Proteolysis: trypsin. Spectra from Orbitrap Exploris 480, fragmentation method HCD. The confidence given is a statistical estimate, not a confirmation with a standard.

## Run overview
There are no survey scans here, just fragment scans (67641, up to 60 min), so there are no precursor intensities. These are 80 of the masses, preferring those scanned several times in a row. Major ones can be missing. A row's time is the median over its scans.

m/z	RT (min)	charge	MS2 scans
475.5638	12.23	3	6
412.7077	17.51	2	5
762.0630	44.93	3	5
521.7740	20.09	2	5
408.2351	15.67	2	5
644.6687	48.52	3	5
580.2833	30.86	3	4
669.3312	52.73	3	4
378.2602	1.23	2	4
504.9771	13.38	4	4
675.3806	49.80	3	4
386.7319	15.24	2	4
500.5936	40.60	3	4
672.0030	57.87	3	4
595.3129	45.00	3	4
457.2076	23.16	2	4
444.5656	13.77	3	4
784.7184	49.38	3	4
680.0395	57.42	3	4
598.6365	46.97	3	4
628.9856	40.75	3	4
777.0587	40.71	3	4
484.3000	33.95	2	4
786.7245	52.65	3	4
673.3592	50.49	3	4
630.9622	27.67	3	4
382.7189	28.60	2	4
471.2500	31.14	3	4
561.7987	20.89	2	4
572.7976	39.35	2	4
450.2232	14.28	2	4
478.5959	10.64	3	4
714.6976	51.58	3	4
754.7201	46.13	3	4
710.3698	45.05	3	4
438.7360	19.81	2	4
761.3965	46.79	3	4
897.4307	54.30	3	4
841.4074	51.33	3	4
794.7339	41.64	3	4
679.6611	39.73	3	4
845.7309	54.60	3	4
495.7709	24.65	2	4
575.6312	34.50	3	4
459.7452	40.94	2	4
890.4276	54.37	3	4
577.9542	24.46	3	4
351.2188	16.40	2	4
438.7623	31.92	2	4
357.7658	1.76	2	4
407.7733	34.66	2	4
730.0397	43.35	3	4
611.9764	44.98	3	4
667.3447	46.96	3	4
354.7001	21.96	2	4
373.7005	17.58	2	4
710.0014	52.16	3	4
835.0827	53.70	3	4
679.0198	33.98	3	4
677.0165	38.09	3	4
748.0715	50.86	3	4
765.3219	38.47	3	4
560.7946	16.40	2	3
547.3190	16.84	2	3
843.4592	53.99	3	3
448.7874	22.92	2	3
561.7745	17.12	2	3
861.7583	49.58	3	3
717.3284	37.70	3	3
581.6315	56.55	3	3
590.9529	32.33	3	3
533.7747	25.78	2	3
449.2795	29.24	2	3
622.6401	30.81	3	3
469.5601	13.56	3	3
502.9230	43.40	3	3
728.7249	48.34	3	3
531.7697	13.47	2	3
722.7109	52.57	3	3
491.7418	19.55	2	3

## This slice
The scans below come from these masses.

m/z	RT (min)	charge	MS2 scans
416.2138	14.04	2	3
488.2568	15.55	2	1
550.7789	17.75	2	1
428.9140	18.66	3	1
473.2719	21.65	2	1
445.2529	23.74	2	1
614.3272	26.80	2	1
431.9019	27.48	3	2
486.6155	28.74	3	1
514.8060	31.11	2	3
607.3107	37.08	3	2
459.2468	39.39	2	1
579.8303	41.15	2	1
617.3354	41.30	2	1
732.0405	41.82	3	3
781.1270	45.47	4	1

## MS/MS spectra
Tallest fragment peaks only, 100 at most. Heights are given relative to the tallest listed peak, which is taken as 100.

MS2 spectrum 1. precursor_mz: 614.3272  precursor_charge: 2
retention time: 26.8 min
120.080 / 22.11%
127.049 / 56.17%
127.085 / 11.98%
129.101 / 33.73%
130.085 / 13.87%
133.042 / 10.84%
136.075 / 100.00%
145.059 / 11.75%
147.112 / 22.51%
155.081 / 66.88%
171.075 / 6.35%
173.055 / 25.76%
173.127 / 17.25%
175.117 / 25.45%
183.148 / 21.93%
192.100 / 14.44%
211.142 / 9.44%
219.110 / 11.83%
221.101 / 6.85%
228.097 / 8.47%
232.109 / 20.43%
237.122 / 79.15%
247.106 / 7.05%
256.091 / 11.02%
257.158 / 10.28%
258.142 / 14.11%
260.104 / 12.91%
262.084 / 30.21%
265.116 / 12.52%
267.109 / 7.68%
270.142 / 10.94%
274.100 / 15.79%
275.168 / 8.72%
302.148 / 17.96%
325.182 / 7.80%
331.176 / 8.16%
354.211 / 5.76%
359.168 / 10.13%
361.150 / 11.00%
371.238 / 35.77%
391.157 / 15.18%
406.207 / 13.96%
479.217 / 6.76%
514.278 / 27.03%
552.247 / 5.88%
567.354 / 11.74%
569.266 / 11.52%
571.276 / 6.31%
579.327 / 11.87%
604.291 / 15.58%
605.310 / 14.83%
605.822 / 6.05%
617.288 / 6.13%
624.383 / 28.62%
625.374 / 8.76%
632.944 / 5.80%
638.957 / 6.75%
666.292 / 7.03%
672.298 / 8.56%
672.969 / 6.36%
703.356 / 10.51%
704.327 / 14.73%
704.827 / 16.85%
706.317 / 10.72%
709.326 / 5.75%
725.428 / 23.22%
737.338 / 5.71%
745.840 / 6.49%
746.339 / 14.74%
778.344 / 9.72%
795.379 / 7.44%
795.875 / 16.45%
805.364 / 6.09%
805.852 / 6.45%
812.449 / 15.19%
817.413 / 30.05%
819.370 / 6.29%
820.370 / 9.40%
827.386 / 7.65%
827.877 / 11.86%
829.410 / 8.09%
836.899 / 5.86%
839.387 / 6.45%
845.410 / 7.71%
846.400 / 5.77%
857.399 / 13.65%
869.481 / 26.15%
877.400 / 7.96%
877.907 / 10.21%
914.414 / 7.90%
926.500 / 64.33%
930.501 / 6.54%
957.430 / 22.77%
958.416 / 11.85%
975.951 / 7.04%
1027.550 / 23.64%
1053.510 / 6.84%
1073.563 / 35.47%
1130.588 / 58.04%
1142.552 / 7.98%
Peaks accounted for: 175.12 y1 | 371.24 y3 | 567.35 y5 | 624.38 y6 | 725.43 y7 | 812.45 y8 | 869.48 y9 | 926.50 y10 | 1073.56 y11 | 1130.59 y12 | 155.08 b2 | 302.15 b3 | 359.17 b4 | 857.40 b10 | 1053.51 b12 | 257.16 y2-NH3 | 354.21 y3-NH3 | 839.39 b10-H2O | 127.09 a2 | 331.18 a4 | 829.41 a10 | 605.31 prec-H2O²⁺ | 120.08 Imm-F
Match: PGFGGSTGPVPVR [99%]

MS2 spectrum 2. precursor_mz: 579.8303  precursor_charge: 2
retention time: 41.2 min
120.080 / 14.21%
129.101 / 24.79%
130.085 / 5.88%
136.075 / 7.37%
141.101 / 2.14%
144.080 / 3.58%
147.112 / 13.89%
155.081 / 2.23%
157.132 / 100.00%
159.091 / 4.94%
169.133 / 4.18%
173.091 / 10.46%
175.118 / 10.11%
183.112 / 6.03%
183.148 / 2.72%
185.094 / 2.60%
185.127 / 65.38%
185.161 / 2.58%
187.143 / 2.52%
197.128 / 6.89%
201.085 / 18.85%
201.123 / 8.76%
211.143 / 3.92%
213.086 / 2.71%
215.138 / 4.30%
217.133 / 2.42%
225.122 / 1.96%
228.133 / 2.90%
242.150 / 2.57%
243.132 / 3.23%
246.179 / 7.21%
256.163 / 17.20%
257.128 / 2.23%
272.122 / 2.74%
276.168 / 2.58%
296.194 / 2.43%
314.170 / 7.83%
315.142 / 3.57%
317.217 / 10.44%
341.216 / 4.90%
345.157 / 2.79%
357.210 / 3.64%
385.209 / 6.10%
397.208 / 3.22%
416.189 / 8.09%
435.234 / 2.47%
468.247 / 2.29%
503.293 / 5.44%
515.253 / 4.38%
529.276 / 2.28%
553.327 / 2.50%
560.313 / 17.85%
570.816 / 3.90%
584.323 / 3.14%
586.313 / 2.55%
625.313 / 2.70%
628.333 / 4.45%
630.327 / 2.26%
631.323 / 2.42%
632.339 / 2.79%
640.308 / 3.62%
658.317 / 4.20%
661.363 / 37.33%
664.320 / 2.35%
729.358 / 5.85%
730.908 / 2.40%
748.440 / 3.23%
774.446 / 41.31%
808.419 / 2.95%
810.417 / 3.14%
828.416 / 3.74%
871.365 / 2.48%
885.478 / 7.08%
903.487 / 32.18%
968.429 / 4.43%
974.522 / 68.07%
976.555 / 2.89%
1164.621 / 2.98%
Peaks accounted for: 147.11 y1 | 246.18 y2 | 317.22 y3 | 503.29 y4 | 560.31 y5 | 661.36 y6 | 774.45 y7 | 903.49 y8 | 974.52 y9 | 185.13 b2 | 256.16 b3 | 385.21 b4 | 129.10 y1-H2O | 130.09 y1-NH3 | 885.48 y8-H2O | 157.13 a2 | 357.21 a4 | 570.82 prec-H2O²⁺ | 173.09 AE-CO internal | 187.14 LT-CO internal | 197.13 LT-H2O internal | 201.09 AE internal | 215.14 LT internal | 225.12 EL-H2O internal | 243.13 EL internal | 314.17 LAE internal | 315.14 GWA internal | 416.19 TGWA internal | 159.09 Imm-W
Match: ALAELTGWAVK [99%]

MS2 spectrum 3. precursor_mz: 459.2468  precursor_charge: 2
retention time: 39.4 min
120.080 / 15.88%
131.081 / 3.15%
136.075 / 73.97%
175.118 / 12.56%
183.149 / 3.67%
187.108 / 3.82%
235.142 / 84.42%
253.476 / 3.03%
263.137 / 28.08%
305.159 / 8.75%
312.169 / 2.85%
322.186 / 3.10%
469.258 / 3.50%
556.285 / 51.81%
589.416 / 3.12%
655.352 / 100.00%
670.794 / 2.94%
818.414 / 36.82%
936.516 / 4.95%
Peaks accounted for: 175.12 y1 | 322.19 y2 | 469.26 y3 | 556.29 y4 | 655.35 y5 | 818.41 y6 | 263.14 b2 | 305.16 y2-NH3 | 235.14 a2 | 187.11 VS internal | 120.08 Imm-F | 136.08 Imm-Y
Match: VYVSFFR [99%]

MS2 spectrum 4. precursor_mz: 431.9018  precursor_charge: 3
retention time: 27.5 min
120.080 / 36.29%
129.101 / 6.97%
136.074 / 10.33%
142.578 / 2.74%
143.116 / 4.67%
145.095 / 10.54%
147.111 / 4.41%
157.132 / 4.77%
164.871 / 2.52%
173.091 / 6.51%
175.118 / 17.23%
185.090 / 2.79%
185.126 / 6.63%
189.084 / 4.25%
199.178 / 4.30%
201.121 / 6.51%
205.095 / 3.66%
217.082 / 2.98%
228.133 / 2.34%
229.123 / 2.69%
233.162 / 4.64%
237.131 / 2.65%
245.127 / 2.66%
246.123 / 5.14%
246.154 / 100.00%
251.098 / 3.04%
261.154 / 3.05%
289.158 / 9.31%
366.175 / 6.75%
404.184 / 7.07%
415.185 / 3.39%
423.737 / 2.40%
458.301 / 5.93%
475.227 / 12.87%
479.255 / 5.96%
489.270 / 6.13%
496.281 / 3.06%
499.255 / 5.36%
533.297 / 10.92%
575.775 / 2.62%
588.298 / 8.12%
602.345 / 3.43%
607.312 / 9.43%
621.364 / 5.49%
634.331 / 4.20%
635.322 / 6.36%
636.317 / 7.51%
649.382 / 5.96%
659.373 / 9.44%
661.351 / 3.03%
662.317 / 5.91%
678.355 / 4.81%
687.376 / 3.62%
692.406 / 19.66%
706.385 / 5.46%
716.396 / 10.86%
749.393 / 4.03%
Peaks accounted for: 175.12 y1 | 289.16 y3 | 404.18 y4 | 475.23 y5 | 588.30 y6 | 687.38 y7 | 237.13 b2 | 366.18 b3 | 479.26 b4 | 607.31 b5 | 706.39 b6
Match: HVEIQVLADGGR [99%]

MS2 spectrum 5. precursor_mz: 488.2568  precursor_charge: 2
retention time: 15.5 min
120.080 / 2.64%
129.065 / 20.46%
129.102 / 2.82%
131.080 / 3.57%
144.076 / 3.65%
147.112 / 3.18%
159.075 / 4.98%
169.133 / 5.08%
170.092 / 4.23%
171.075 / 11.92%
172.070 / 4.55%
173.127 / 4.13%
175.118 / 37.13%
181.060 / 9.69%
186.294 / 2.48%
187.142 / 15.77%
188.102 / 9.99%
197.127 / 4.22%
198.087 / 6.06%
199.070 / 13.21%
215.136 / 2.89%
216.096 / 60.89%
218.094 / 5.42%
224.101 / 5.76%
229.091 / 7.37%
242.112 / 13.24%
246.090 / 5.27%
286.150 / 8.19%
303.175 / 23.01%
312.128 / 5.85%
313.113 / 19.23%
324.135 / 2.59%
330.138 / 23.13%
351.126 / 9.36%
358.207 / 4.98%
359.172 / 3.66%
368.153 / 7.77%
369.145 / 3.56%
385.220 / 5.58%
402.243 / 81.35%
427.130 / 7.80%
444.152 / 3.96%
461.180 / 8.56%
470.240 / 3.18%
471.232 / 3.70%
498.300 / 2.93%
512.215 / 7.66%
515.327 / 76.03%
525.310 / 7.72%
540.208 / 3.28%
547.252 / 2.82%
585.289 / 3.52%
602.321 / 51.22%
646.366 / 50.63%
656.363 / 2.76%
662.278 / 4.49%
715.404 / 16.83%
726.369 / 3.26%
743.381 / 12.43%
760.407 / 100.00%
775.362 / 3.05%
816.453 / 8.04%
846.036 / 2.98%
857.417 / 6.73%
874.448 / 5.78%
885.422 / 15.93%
Peaks accounted for: 175.12 y1 | 303.18 y2 | 402.24 y3 | 515.33 y4 | 646.37 y5 | 760.41 y6 | 874.45 y7 | 216.10 b2 | 330.14 b3 | 461.18 b4 | 286.15 y2-NH3 | 385.22 y3-NH3 | 498.30 y4-NH3 | 743.38 y6-NH3 | 857.42 y7-NH3 | 198.09 b2-H2O | 199.07 b2-NH3 | 312.13 b3-H2O | 313.11 b3-NH3 | 444.15 b4-NH3 | 188.10 a2 | 218.09 NM-CO internal | 229.09 NN internal | 246.09 NM internal | 359.17 NMI internal
Match: TNNMIVQR [99%]

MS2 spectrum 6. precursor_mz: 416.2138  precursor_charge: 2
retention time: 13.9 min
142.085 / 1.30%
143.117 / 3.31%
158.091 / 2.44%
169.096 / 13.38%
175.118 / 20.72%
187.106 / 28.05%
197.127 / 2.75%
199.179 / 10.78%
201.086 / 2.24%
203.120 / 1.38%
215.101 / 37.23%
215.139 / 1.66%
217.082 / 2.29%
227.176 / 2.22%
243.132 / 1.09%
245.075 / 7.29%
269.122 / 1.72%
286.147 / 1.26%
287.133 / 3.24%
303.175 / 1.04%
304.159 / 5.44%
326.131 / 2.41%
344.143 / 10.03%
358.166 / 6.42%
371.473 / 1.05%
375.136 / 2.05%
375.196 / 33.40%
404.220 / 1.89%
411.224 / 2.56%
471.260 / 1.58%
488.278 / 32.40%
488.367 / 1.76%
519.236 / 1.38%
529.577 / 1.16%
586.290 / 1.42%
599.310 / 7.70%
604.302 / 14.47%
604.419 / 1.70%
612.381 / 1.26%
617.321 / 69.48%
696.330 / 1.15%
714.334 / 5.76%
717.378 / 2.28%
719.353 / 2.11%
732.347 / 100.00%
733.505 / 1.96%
Peaks accounted for: 175.12 y1 | 304.16 y2 | 375.20 y3 | 488.28 y4 | 617.32 y5 | 732.35 y6 | 215.10 b2 | 344.14 b3 | 158.09 y1-NH3 | 286.15 y2-H2O | 287.13 y2-NH3 | 358.17 y3-NH3 | 599.31 y5-H2O | 714.33 y6-H2O | 326.13 b3-H2O | 187.11 a2 | 201.09 AE internal | 215.14 EL-CO internal | 217.08 DE-CO internal | 243.13 EL internal | 245.08 DE internal
Match: VDELAER [99%]

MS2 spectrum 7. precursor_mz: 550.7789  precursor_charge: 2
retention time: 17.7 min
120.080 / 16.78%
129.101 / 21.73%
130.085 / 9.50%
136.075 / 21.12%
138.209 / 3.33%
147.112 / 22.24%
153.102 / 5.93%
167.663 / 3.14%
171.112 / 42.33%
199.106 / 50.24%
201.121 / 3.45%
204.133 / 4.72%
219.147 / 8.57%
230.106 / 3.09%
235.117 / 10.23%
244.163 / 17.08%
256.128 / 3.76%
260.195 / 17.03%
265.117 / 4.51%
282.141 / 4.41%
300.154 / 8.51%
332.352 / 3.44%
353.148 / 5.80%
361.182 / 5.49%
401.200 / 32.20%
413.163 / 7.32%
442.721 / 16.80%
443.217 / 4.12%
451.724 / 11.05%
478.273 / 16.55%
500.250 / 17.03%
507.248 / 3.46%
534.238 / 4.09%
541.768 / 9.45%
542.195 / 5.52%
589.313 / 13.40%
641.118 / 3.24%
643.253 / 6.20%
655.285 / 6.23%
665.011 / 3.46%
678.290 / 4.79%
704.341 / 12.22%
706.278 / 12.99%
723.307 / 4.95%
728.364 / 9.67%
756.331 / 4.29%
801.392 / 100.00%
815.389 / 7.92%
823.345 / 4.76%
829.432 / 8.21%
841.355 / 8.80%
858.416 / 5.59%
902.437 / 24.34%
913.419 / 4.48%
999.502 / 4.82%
Peaks accounted for: 147.11 y1 | 260.20 y2 | 589.31 y5 | 704.34 y6 | 801.39 y7 | 401.20 y7²⁺ | 902.44 y8 | 451.72 y8²⁺ | 999.50 y9 | 500.25 y9²⁺ | 199.11 b2 | 300.15 b3 | 841.36 b8 | 129.10 y1-H2O | 130.09 y1-NH3 | 442.72 y8-H2O²⁺ | 282.14 b3-H2O | 823.35 b8-H2O | 171.11 a2 | 541.77 prec-H2O²⁺ | 413.16 PDAE internal | 655.29 PDAEEI internal
Match: TPTPDAEEIK [99%]

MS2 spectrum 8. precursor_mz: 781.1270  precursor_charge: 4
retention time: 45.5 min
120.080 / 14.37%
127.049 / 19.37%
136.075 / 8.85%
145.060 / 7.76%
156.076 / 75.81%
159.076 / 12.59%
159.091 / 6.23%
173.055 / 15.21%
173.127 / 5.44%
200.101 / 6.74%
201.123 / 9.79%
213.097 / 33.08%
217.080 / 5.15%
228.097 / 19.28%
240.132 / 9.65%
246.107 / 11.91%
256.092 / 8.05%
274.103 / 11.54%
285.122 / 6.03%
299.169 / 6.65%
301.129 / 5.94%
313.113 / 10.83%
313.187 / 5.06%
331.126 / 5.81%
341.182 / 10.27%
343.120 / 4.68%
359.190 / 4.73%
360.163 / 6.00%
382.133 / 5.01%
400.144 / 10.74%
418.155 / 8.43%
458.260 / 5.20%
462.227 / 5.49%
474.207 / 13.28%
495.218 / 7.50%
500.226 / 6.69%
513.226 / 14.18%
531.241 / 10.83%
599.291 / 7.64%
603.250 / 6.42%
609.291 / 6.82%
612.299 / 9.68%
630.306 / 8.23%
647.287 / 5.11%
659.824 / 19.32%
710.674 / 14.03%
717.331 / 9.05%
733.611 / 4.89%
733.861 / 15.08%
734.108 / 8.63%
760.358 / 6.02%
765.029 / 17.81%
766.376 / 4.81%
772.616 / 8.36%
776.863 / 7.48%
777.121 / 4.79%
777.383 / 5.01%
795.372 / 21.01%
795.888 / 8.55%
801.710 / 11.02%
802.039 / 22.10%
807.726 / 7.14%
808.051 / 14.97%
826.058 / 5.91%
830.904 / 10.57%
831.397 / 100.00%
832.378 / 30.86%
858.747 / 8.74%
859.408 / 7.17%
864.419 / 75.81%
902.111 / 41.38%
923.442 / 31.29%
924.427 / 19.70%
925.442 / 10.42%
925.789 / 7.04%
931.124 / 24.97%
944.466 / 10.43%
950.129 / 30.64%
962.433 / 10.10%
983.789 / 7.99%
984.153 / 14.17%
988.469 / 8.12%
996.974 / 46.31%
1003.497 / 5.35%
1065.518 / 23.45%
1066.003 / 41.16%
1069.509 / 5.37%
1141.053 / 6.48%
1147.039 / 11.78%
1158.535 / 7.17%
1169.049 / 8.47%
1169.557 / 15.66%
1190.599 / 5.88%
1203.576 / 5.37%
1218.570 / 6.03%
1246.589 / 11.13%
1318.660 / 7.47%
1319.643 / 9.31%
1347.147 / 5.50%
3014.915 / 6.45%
Peaks accounted for: 156.08 y1 | 213.10 y2 | 360.16 y3 | 474.21 y5 | 603.25 y6 | 962.43 y9 | 1318.66 y12 | 659.82 y12²⁺ | 717.33 y13²⁺ | 830.90 y16²⁺ | 923.44 y18²⁺ | 996.97 y19²⁺ | 1065.52 y20²⁺ | 710.67 y20³⁺ | 1147.04 y21²⁺ | 765.03 y21³⁺ | 807.73 y22³⁺ | 1246.59 y23²⁺ | 831.40 y23³⁺ | 864.42 y24³⁺ | 902.11 y25³⁺ | 931.12 y26³⁺ | 950.13 y27³⁺ | 173.06 b2 | 274.10 b3 | 331.13 b4 | 418.16 b5 | 531.24 b6 | 630.31 b7 | 795.37 b16²⁺ | 988.47 y19-NH3²⁺ | 256.09 b3-H2O | 313.11 b4-H2O | 400.14 b5-H2O | 513.23 b6-H2O | 612.30 b7-H2O | 145.06 a2 | 246.11 a3 | 776.86 prec-NH3⁴⁺ | 159.08 TG internal | 173.13 SL-CO internal | 200.10 AQ internal | 201.12 SL internal | 217.08 DT internal | 299.17 VAQ internal | 301.13 YH internal | 359.19 TGSL internal | 500.23 AQYH internal | 120.08 Imm-F | 136.08 Imm-Y
Match: GDTGSLVAQYHFGQAGVDSLRPYVEGGFGH [99%]

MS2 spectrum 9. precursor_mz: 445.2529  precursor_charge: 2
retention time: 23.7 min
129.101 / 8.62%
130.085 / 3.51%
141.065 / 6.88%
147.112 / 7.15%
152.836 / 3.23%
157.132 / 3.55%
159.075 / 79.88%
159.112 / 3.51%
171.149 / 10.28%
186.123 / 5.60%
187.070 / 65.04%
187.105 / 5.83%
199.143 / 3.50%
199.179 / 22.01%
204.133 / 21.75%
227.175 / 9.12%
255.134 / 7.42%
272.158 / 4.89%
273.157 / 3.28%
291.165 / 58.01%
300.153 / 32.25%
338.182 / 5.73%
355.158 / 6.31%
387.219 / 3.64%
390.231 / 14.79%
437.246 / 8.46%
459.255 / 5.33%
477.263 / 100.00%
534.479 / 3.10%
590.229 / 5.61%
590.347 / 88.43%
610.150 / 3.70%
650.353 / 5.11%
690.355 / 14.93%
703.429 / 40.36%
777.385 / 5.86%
Peaks accounted for: 147.11 y1 | 204.13 y2 | 291.17 y3 | 390.23 y4 | 477.26 y5 | 590.35 y6 | 703.43 y7 | 187.07 b2 | 300.15 b3 | 129.10 y1-H2O | 130.09 y1-NH3 | 186.12 y2-H2O | 187.11 y2-NH3 | 273.16 y3-H2O | 459.26 y5-H2O | 159.08 a2 | 272.16 a3 | 199.18 LI-CO internal | 227.18 LI internal | 387.22 ISVS internal
Match: DALISVSGK [99%]

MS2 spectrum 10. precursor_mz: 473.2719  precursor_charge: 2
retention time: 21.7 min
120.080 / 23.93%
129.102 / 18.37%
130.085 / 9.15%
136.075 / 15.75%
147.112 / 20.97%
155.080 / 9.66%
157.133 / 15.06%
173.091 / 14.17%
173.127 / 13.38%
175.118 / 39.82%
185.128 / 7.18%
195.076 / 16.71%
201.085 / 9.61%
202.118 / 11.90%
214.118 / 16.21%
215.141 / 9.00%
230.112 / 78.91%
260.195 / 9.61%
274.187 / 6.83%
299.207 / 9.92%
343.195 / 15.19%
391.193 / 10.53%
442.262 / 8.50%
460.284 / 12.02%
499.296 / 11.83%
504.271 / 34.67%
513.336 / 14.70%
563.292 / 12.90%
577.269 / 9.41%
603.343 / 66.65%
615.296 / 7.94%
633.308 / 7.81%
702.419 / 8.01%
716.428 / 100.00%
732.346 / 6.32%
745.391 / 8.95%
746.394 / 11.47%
Peaks accounted for: 175.12 y1 | 391.19 y3 | 504.27 y4 | 603.34 y5 | 716.43 y6 | 230.11 b2 | 343.20 b3 | 442.26 b4 | 202.12 a2
Match: TQIVLTDR [95%]

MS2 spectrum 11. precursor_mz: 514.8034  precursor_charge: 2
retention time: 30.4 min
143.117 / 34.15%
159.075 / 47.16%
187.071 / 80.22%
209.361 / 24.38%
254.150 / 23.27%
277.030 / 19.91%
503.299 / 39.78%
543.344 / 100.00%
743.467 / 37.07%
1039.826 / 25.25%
Peaks accounted for: 543.34 y5 | 743.47 y7 | 187.07 b2 | 159.08 a2
Match: DAVSIPVTVK [90%]

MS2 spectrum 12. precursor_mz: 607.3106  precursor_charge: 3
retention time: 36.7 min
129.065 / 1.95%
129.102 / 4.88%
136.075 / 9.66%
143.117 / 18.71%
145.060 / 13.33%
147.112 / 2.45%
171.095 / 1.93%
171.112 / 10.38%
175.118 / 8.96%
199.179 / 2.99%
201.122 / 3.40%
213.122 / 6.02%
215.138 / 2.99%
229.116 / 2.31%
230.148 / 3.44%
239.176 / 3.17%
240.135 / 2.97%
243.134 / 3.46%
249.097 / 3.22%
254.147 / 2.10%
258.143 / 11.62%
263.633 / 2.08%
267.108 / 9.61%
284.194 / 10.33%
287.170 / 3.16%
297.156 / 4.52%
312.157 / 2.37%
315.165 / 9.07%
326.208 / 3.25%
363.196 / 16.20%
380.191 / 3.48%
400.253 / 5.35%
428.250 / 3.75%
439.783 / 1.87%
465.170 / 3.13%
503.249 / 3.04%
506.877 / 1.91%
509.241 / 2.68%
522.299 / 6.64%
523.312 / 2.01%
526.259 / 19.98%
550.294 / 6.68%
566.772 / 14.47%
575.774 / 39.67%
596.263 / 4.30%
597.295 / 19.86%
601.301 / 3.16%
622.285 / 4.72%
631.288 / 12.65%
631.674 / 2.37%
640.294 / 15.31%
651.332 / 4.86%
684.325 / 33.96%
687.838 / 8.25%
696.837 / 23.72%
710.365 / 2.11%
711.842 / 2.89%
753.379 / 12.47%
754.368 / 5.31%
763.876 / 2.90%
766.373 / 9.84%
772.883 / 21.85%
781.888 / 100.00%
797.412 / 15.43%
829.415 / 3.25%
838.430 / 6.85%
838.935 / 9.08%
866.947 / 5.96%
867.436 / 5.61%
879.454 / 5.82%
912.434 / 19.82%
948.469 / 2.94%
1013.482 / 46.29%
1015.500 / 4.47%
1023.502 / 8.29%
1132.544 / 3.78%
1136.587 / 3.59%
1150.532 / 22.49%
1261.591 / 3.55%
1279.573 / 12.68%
Peaks accounted for: 175.12 y1 | 363.20 y3 | 526.26 y4 | 263.63 y4²⁺ | 597.30 y5 | 684.33 y6 | 797.41 y7 | 912.43 y8 | 1013.48 y9 | 1150.53 y10 | 575.77 y10²⁺ | 1279.57 y11 | 640.29 y11²⁺ | 696.84 y12²⁺ | 753.38 y13²⁺ | 781.89 y14²⁺ | 838.43 y15²⁺ | 866.95 y16²⁺ | 145.06 b2 | 258.14 b3 | 315.17 b4 | 428.25 b5 | 1023.50 b10 | 1136.59 b11 | 772.88 b15²⁺ | 566.77 y10-H2O²⁺ | 631.29 y11-H2O²⁺ | 687.84 y12-H2O²⁺ | 240.14 b3-H2O | 297.16 b4-H2O | 503.25 b10-H2O²⁺ | 763.88 b15-H2O²⁺ | 230.15 a3 | 287.17 a4 | 400.25 a5 | 601.30 prec-H2O³⁺ | 143.12 GI-CO internal | 171.11 GI internal | 201.12 LS internal | 215.14 IE-CO internal | 229.12 DL internal | 243.13 IE internal | 249.10 EH-H2O internal | 267.11 EH internal | 284.19 IGL internal | 380.19 IEH internal | 136.08 Imm-Y | 838.94 y15²⁺+i
Match: SGIGLIEHTDLSAYSTR [99%]

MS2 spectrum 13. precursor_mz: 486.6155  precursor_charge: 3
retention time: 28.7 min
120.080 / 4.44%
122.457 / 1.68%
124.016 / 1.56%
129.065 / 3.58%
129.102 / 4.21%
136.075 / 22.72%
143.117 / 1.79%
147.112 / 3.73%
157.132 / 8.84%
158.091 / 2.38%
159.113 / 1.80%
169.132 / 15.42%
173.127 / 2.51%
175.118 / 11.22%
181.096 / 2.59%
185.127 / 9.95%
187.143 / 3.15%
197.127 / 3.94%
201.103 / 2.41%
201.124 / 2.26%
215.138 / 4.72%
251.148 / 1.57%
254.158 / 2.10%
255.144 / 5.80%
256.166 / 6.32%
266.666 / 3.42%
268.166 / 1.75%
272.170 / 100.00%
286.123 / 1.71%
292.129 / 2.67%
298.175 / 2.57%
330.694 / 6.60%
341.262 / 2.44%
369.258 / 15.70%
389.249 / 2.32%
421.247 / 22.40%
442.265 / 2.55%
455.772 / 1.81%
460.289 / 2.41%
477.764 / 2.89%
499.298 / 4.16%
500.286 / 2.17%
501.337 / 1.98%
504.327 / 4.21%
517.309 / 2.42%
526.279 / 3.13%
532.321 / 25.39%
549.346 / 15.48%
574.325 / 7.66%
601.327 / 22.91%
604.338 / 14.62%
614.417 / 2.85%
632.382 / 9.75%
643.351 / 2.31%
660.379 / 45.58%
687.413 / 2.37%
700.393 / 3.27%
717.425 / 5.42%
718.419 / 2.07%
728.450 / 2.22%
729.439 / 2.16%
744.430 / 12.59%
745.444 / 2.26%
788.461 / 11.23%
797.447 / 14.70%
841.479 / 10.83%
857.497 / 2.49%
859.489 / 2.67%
Peaks accounted for: 175.12 y1 | 272.17 y2 | 601.33 y5 | 700.39 y6 | 797.45 y7 | 369.26 b3 | 532.32 b4 | 266.67 b4²⁺ | 660.38 b5 | 330.69 b5²⁺ | 158.09 y1-NH3 | 254.16 y2-H2O | 255.14 y2-NH3 | 120.08 b2-NH3²⁺ | 643.35 b5-NH3 | 341.26 a3 | 504.33 a4 | 632.38 a5 | 169.13 PV-CO internal | 173.13 VT-CO internal | 187.14 TI-CO internal | 197.13 PV internal | 201.12 VT internal | 215.14 TI internal | 292.13 YQ internal | 298.18 PVT internal | 136.08 Imm-Y
Match: RVIYQPVTIDPR picked at isotope +1 [99%]

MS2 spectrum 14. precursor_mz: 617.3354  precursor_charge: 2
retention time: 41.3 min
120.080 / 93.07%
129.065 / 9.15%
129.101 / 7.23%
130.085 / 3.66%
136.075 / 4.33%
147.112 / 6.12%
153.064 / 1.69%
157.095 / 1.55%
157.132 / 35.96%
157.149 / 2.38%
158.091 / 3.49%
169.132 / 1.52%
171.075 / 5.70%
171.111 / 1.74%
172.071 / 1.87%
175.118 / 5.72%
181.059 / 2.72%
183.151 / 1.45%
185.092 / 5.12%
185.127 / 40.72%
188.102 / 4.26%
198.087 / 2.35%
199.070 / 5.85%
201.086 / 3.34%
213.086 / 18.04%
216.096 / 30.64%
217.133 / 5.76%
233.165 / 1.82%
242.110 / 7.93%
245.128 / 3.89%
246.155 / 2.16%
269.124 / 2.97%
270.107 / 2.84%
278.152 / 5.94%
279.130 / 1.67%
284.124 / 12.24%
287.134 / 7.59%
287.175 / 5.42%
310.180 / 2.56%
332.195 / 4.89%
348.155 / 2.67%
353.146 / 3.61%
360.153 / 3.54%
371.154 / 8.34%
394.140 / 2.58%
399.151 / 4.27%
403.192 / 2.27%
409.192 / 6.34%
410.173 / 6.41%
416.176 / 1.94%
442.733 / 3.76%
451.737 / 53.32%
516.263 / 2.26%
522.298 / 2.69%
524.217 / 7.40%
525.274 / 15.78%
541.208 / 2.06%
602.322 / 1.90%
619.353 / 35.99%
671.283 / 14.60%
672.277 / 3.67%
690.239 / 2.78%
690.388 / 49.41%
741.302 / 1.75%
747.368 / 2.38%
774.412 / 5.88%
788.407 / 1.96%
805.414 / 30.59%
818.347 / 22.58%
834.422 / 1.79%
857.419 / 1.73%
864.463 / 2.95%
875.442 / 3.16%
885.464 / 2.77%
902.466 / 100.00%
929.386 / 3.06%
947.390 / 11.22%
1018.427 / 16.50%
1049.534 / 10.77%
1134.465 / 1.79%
Peaks accounted for: 175.12 y1 | 246.16 y2 | 522.30 y4 | 619.35 y5 | 310.18 y5²⁺ | 690.39 y6 | 805.41 y7 | 902.47 y8 | 451.74 y8²⁺ | 1049.53 y9 | 525.27 y9²⁺ | 185.13 b2 | 332.20 b3 | 158.09 y1-NH3 | 602.32 y5-NH3 | 442.73 y8-H2O²⁺ | 516.26 y9-H2O²⁺ | 857.42 b8-H2O | 157.13 a2 | 185.09 PD-CO internal | 213.09 PD internal | 217.13 FP-CO internal | 245.13 FP internal | 284.12 PDA internal | 360.15 FPD internal | 120.08 Imm-F | 136.08 Imm-Y
Match: ALFPDAPYIAR [99%]

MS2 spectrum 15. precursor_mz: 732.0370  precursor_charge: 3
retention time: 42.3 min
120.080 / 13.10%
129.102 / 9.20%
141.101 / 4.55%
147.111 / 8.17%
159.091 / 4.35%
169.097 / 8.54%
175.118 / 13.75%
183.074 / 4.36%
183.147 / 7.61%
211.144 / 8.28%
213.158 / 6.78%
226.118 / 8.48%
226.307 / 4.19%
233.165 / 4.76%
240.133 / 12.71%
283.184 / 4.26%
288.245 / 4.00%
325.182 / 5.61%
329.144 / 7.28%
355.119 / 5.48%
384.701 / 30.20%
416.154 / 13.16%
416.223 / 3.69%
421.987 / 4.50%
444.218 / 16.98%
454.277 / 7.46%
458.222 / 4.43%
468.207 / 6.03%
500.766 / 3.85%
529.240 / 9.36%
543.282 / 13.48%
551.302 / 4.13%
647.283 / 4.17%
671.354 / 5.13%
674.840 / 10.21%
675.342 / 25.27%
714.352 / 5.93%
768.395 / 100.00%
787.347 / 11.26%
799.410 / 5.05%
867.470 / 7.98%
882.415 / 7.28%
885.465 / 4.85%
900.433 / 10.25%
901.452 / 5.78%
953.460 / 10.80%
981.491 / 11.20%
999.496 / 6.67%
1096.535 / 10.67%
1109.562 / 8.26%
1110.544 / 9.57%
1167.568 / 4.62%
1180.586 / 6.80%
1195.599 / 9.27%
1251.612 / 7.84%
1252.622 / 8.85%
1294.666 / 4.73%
Peaks accounted for: 175.12 y1 | 444.22 y4 | 543.28 y5 | 671.35 y6 | 768.40 y7 | 384.70 y7²⁺ | 867.47 y8 | 1096.54 y10 | 1195.60 y11 | 1294.67 y12 | 787.35 b8 | 900.43 b9 | 999.50 b10 | 183.07 b2-H2O | 355.12 b4-H2O | 468.21 b5-H2O | 882.42 b9-H2O | 981.49 b10-H2O | 213.16 VI internal | 226.12 PQ internal | 329.14 VDN internal
Match: EADGIDSVIVVDNVPQVGPDR [99%]

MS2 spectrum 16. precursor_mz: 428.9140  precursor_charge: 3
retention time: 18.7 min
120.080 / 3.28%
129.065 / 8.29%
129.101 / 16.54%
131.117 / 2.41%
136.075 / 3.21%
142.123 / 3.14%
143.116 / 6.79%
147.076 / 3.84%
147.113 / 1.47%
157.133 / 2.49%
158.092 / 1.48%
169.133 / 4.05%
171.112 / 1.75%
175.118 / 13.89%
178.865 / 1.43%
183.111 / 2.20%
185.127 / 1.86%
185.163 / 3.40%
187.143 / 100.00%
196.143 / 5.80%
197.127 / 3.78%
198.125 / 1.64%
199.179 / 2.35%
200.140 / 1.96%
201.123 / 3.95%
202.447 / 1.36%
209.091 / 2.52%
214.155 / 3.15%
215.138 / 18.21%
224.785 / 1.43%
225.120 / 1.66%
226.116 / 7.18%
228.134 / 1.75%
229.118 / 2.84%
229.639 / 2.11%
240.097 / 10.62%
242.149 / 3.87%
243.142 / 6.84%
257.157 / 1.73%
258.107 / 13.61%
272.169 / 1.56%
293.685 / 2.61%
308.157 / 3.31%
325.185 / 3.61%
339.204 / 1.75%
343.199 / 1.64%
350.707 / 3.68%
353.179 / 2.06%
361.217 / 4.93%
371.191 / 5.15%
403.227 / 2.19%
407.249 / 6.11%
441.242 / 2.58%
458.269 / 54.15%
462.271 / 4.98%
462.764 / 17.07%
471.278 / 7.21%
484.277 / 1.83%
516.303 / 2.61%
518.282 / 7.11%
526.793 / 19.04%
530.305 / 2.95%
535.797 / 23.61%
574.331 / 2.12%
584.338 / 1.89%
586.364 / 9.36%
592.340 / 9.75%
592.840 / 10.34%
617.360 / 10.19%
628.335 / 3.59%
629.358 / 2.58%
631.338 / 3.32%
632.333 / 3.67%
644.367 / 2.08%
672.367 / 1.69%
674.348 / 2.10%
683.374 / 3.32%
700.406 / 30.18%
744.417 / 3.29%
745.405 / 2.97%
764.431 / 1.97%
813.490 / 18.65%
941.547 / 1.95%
Peaks accounted for: -
Match: unknown

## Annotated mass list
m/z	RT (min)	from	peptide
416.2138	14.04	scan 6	VDELAER
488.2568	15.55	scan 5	TNNMIVQR
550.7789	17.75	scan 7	TPTPDAEEIK
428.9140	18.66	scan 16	unknown
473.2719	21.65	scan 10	TQIVLTDR
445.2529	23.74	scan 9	DALISVSGK
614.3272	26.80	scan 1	PGFGGSTGPVPVR
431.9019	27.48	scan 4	HVEIQVLADGGR
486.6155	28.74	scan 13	RVIYQPVTIDPR picked at isotope +1
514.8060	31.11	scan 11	DAVSIPVTVK
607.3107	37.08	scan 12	SGIGLIEHTDLSAYSTR
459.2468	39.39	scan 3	VYVSFFR
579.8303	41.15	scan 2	ALAELTGWAVK
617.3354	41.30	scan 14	ALFPDAPYIAR
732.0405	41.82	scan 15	EADGIDSVIVVDNVPQVGPDR
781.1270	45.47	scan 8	GDTGSLVAQYHFGQAGVDSLRPYVEGGFGH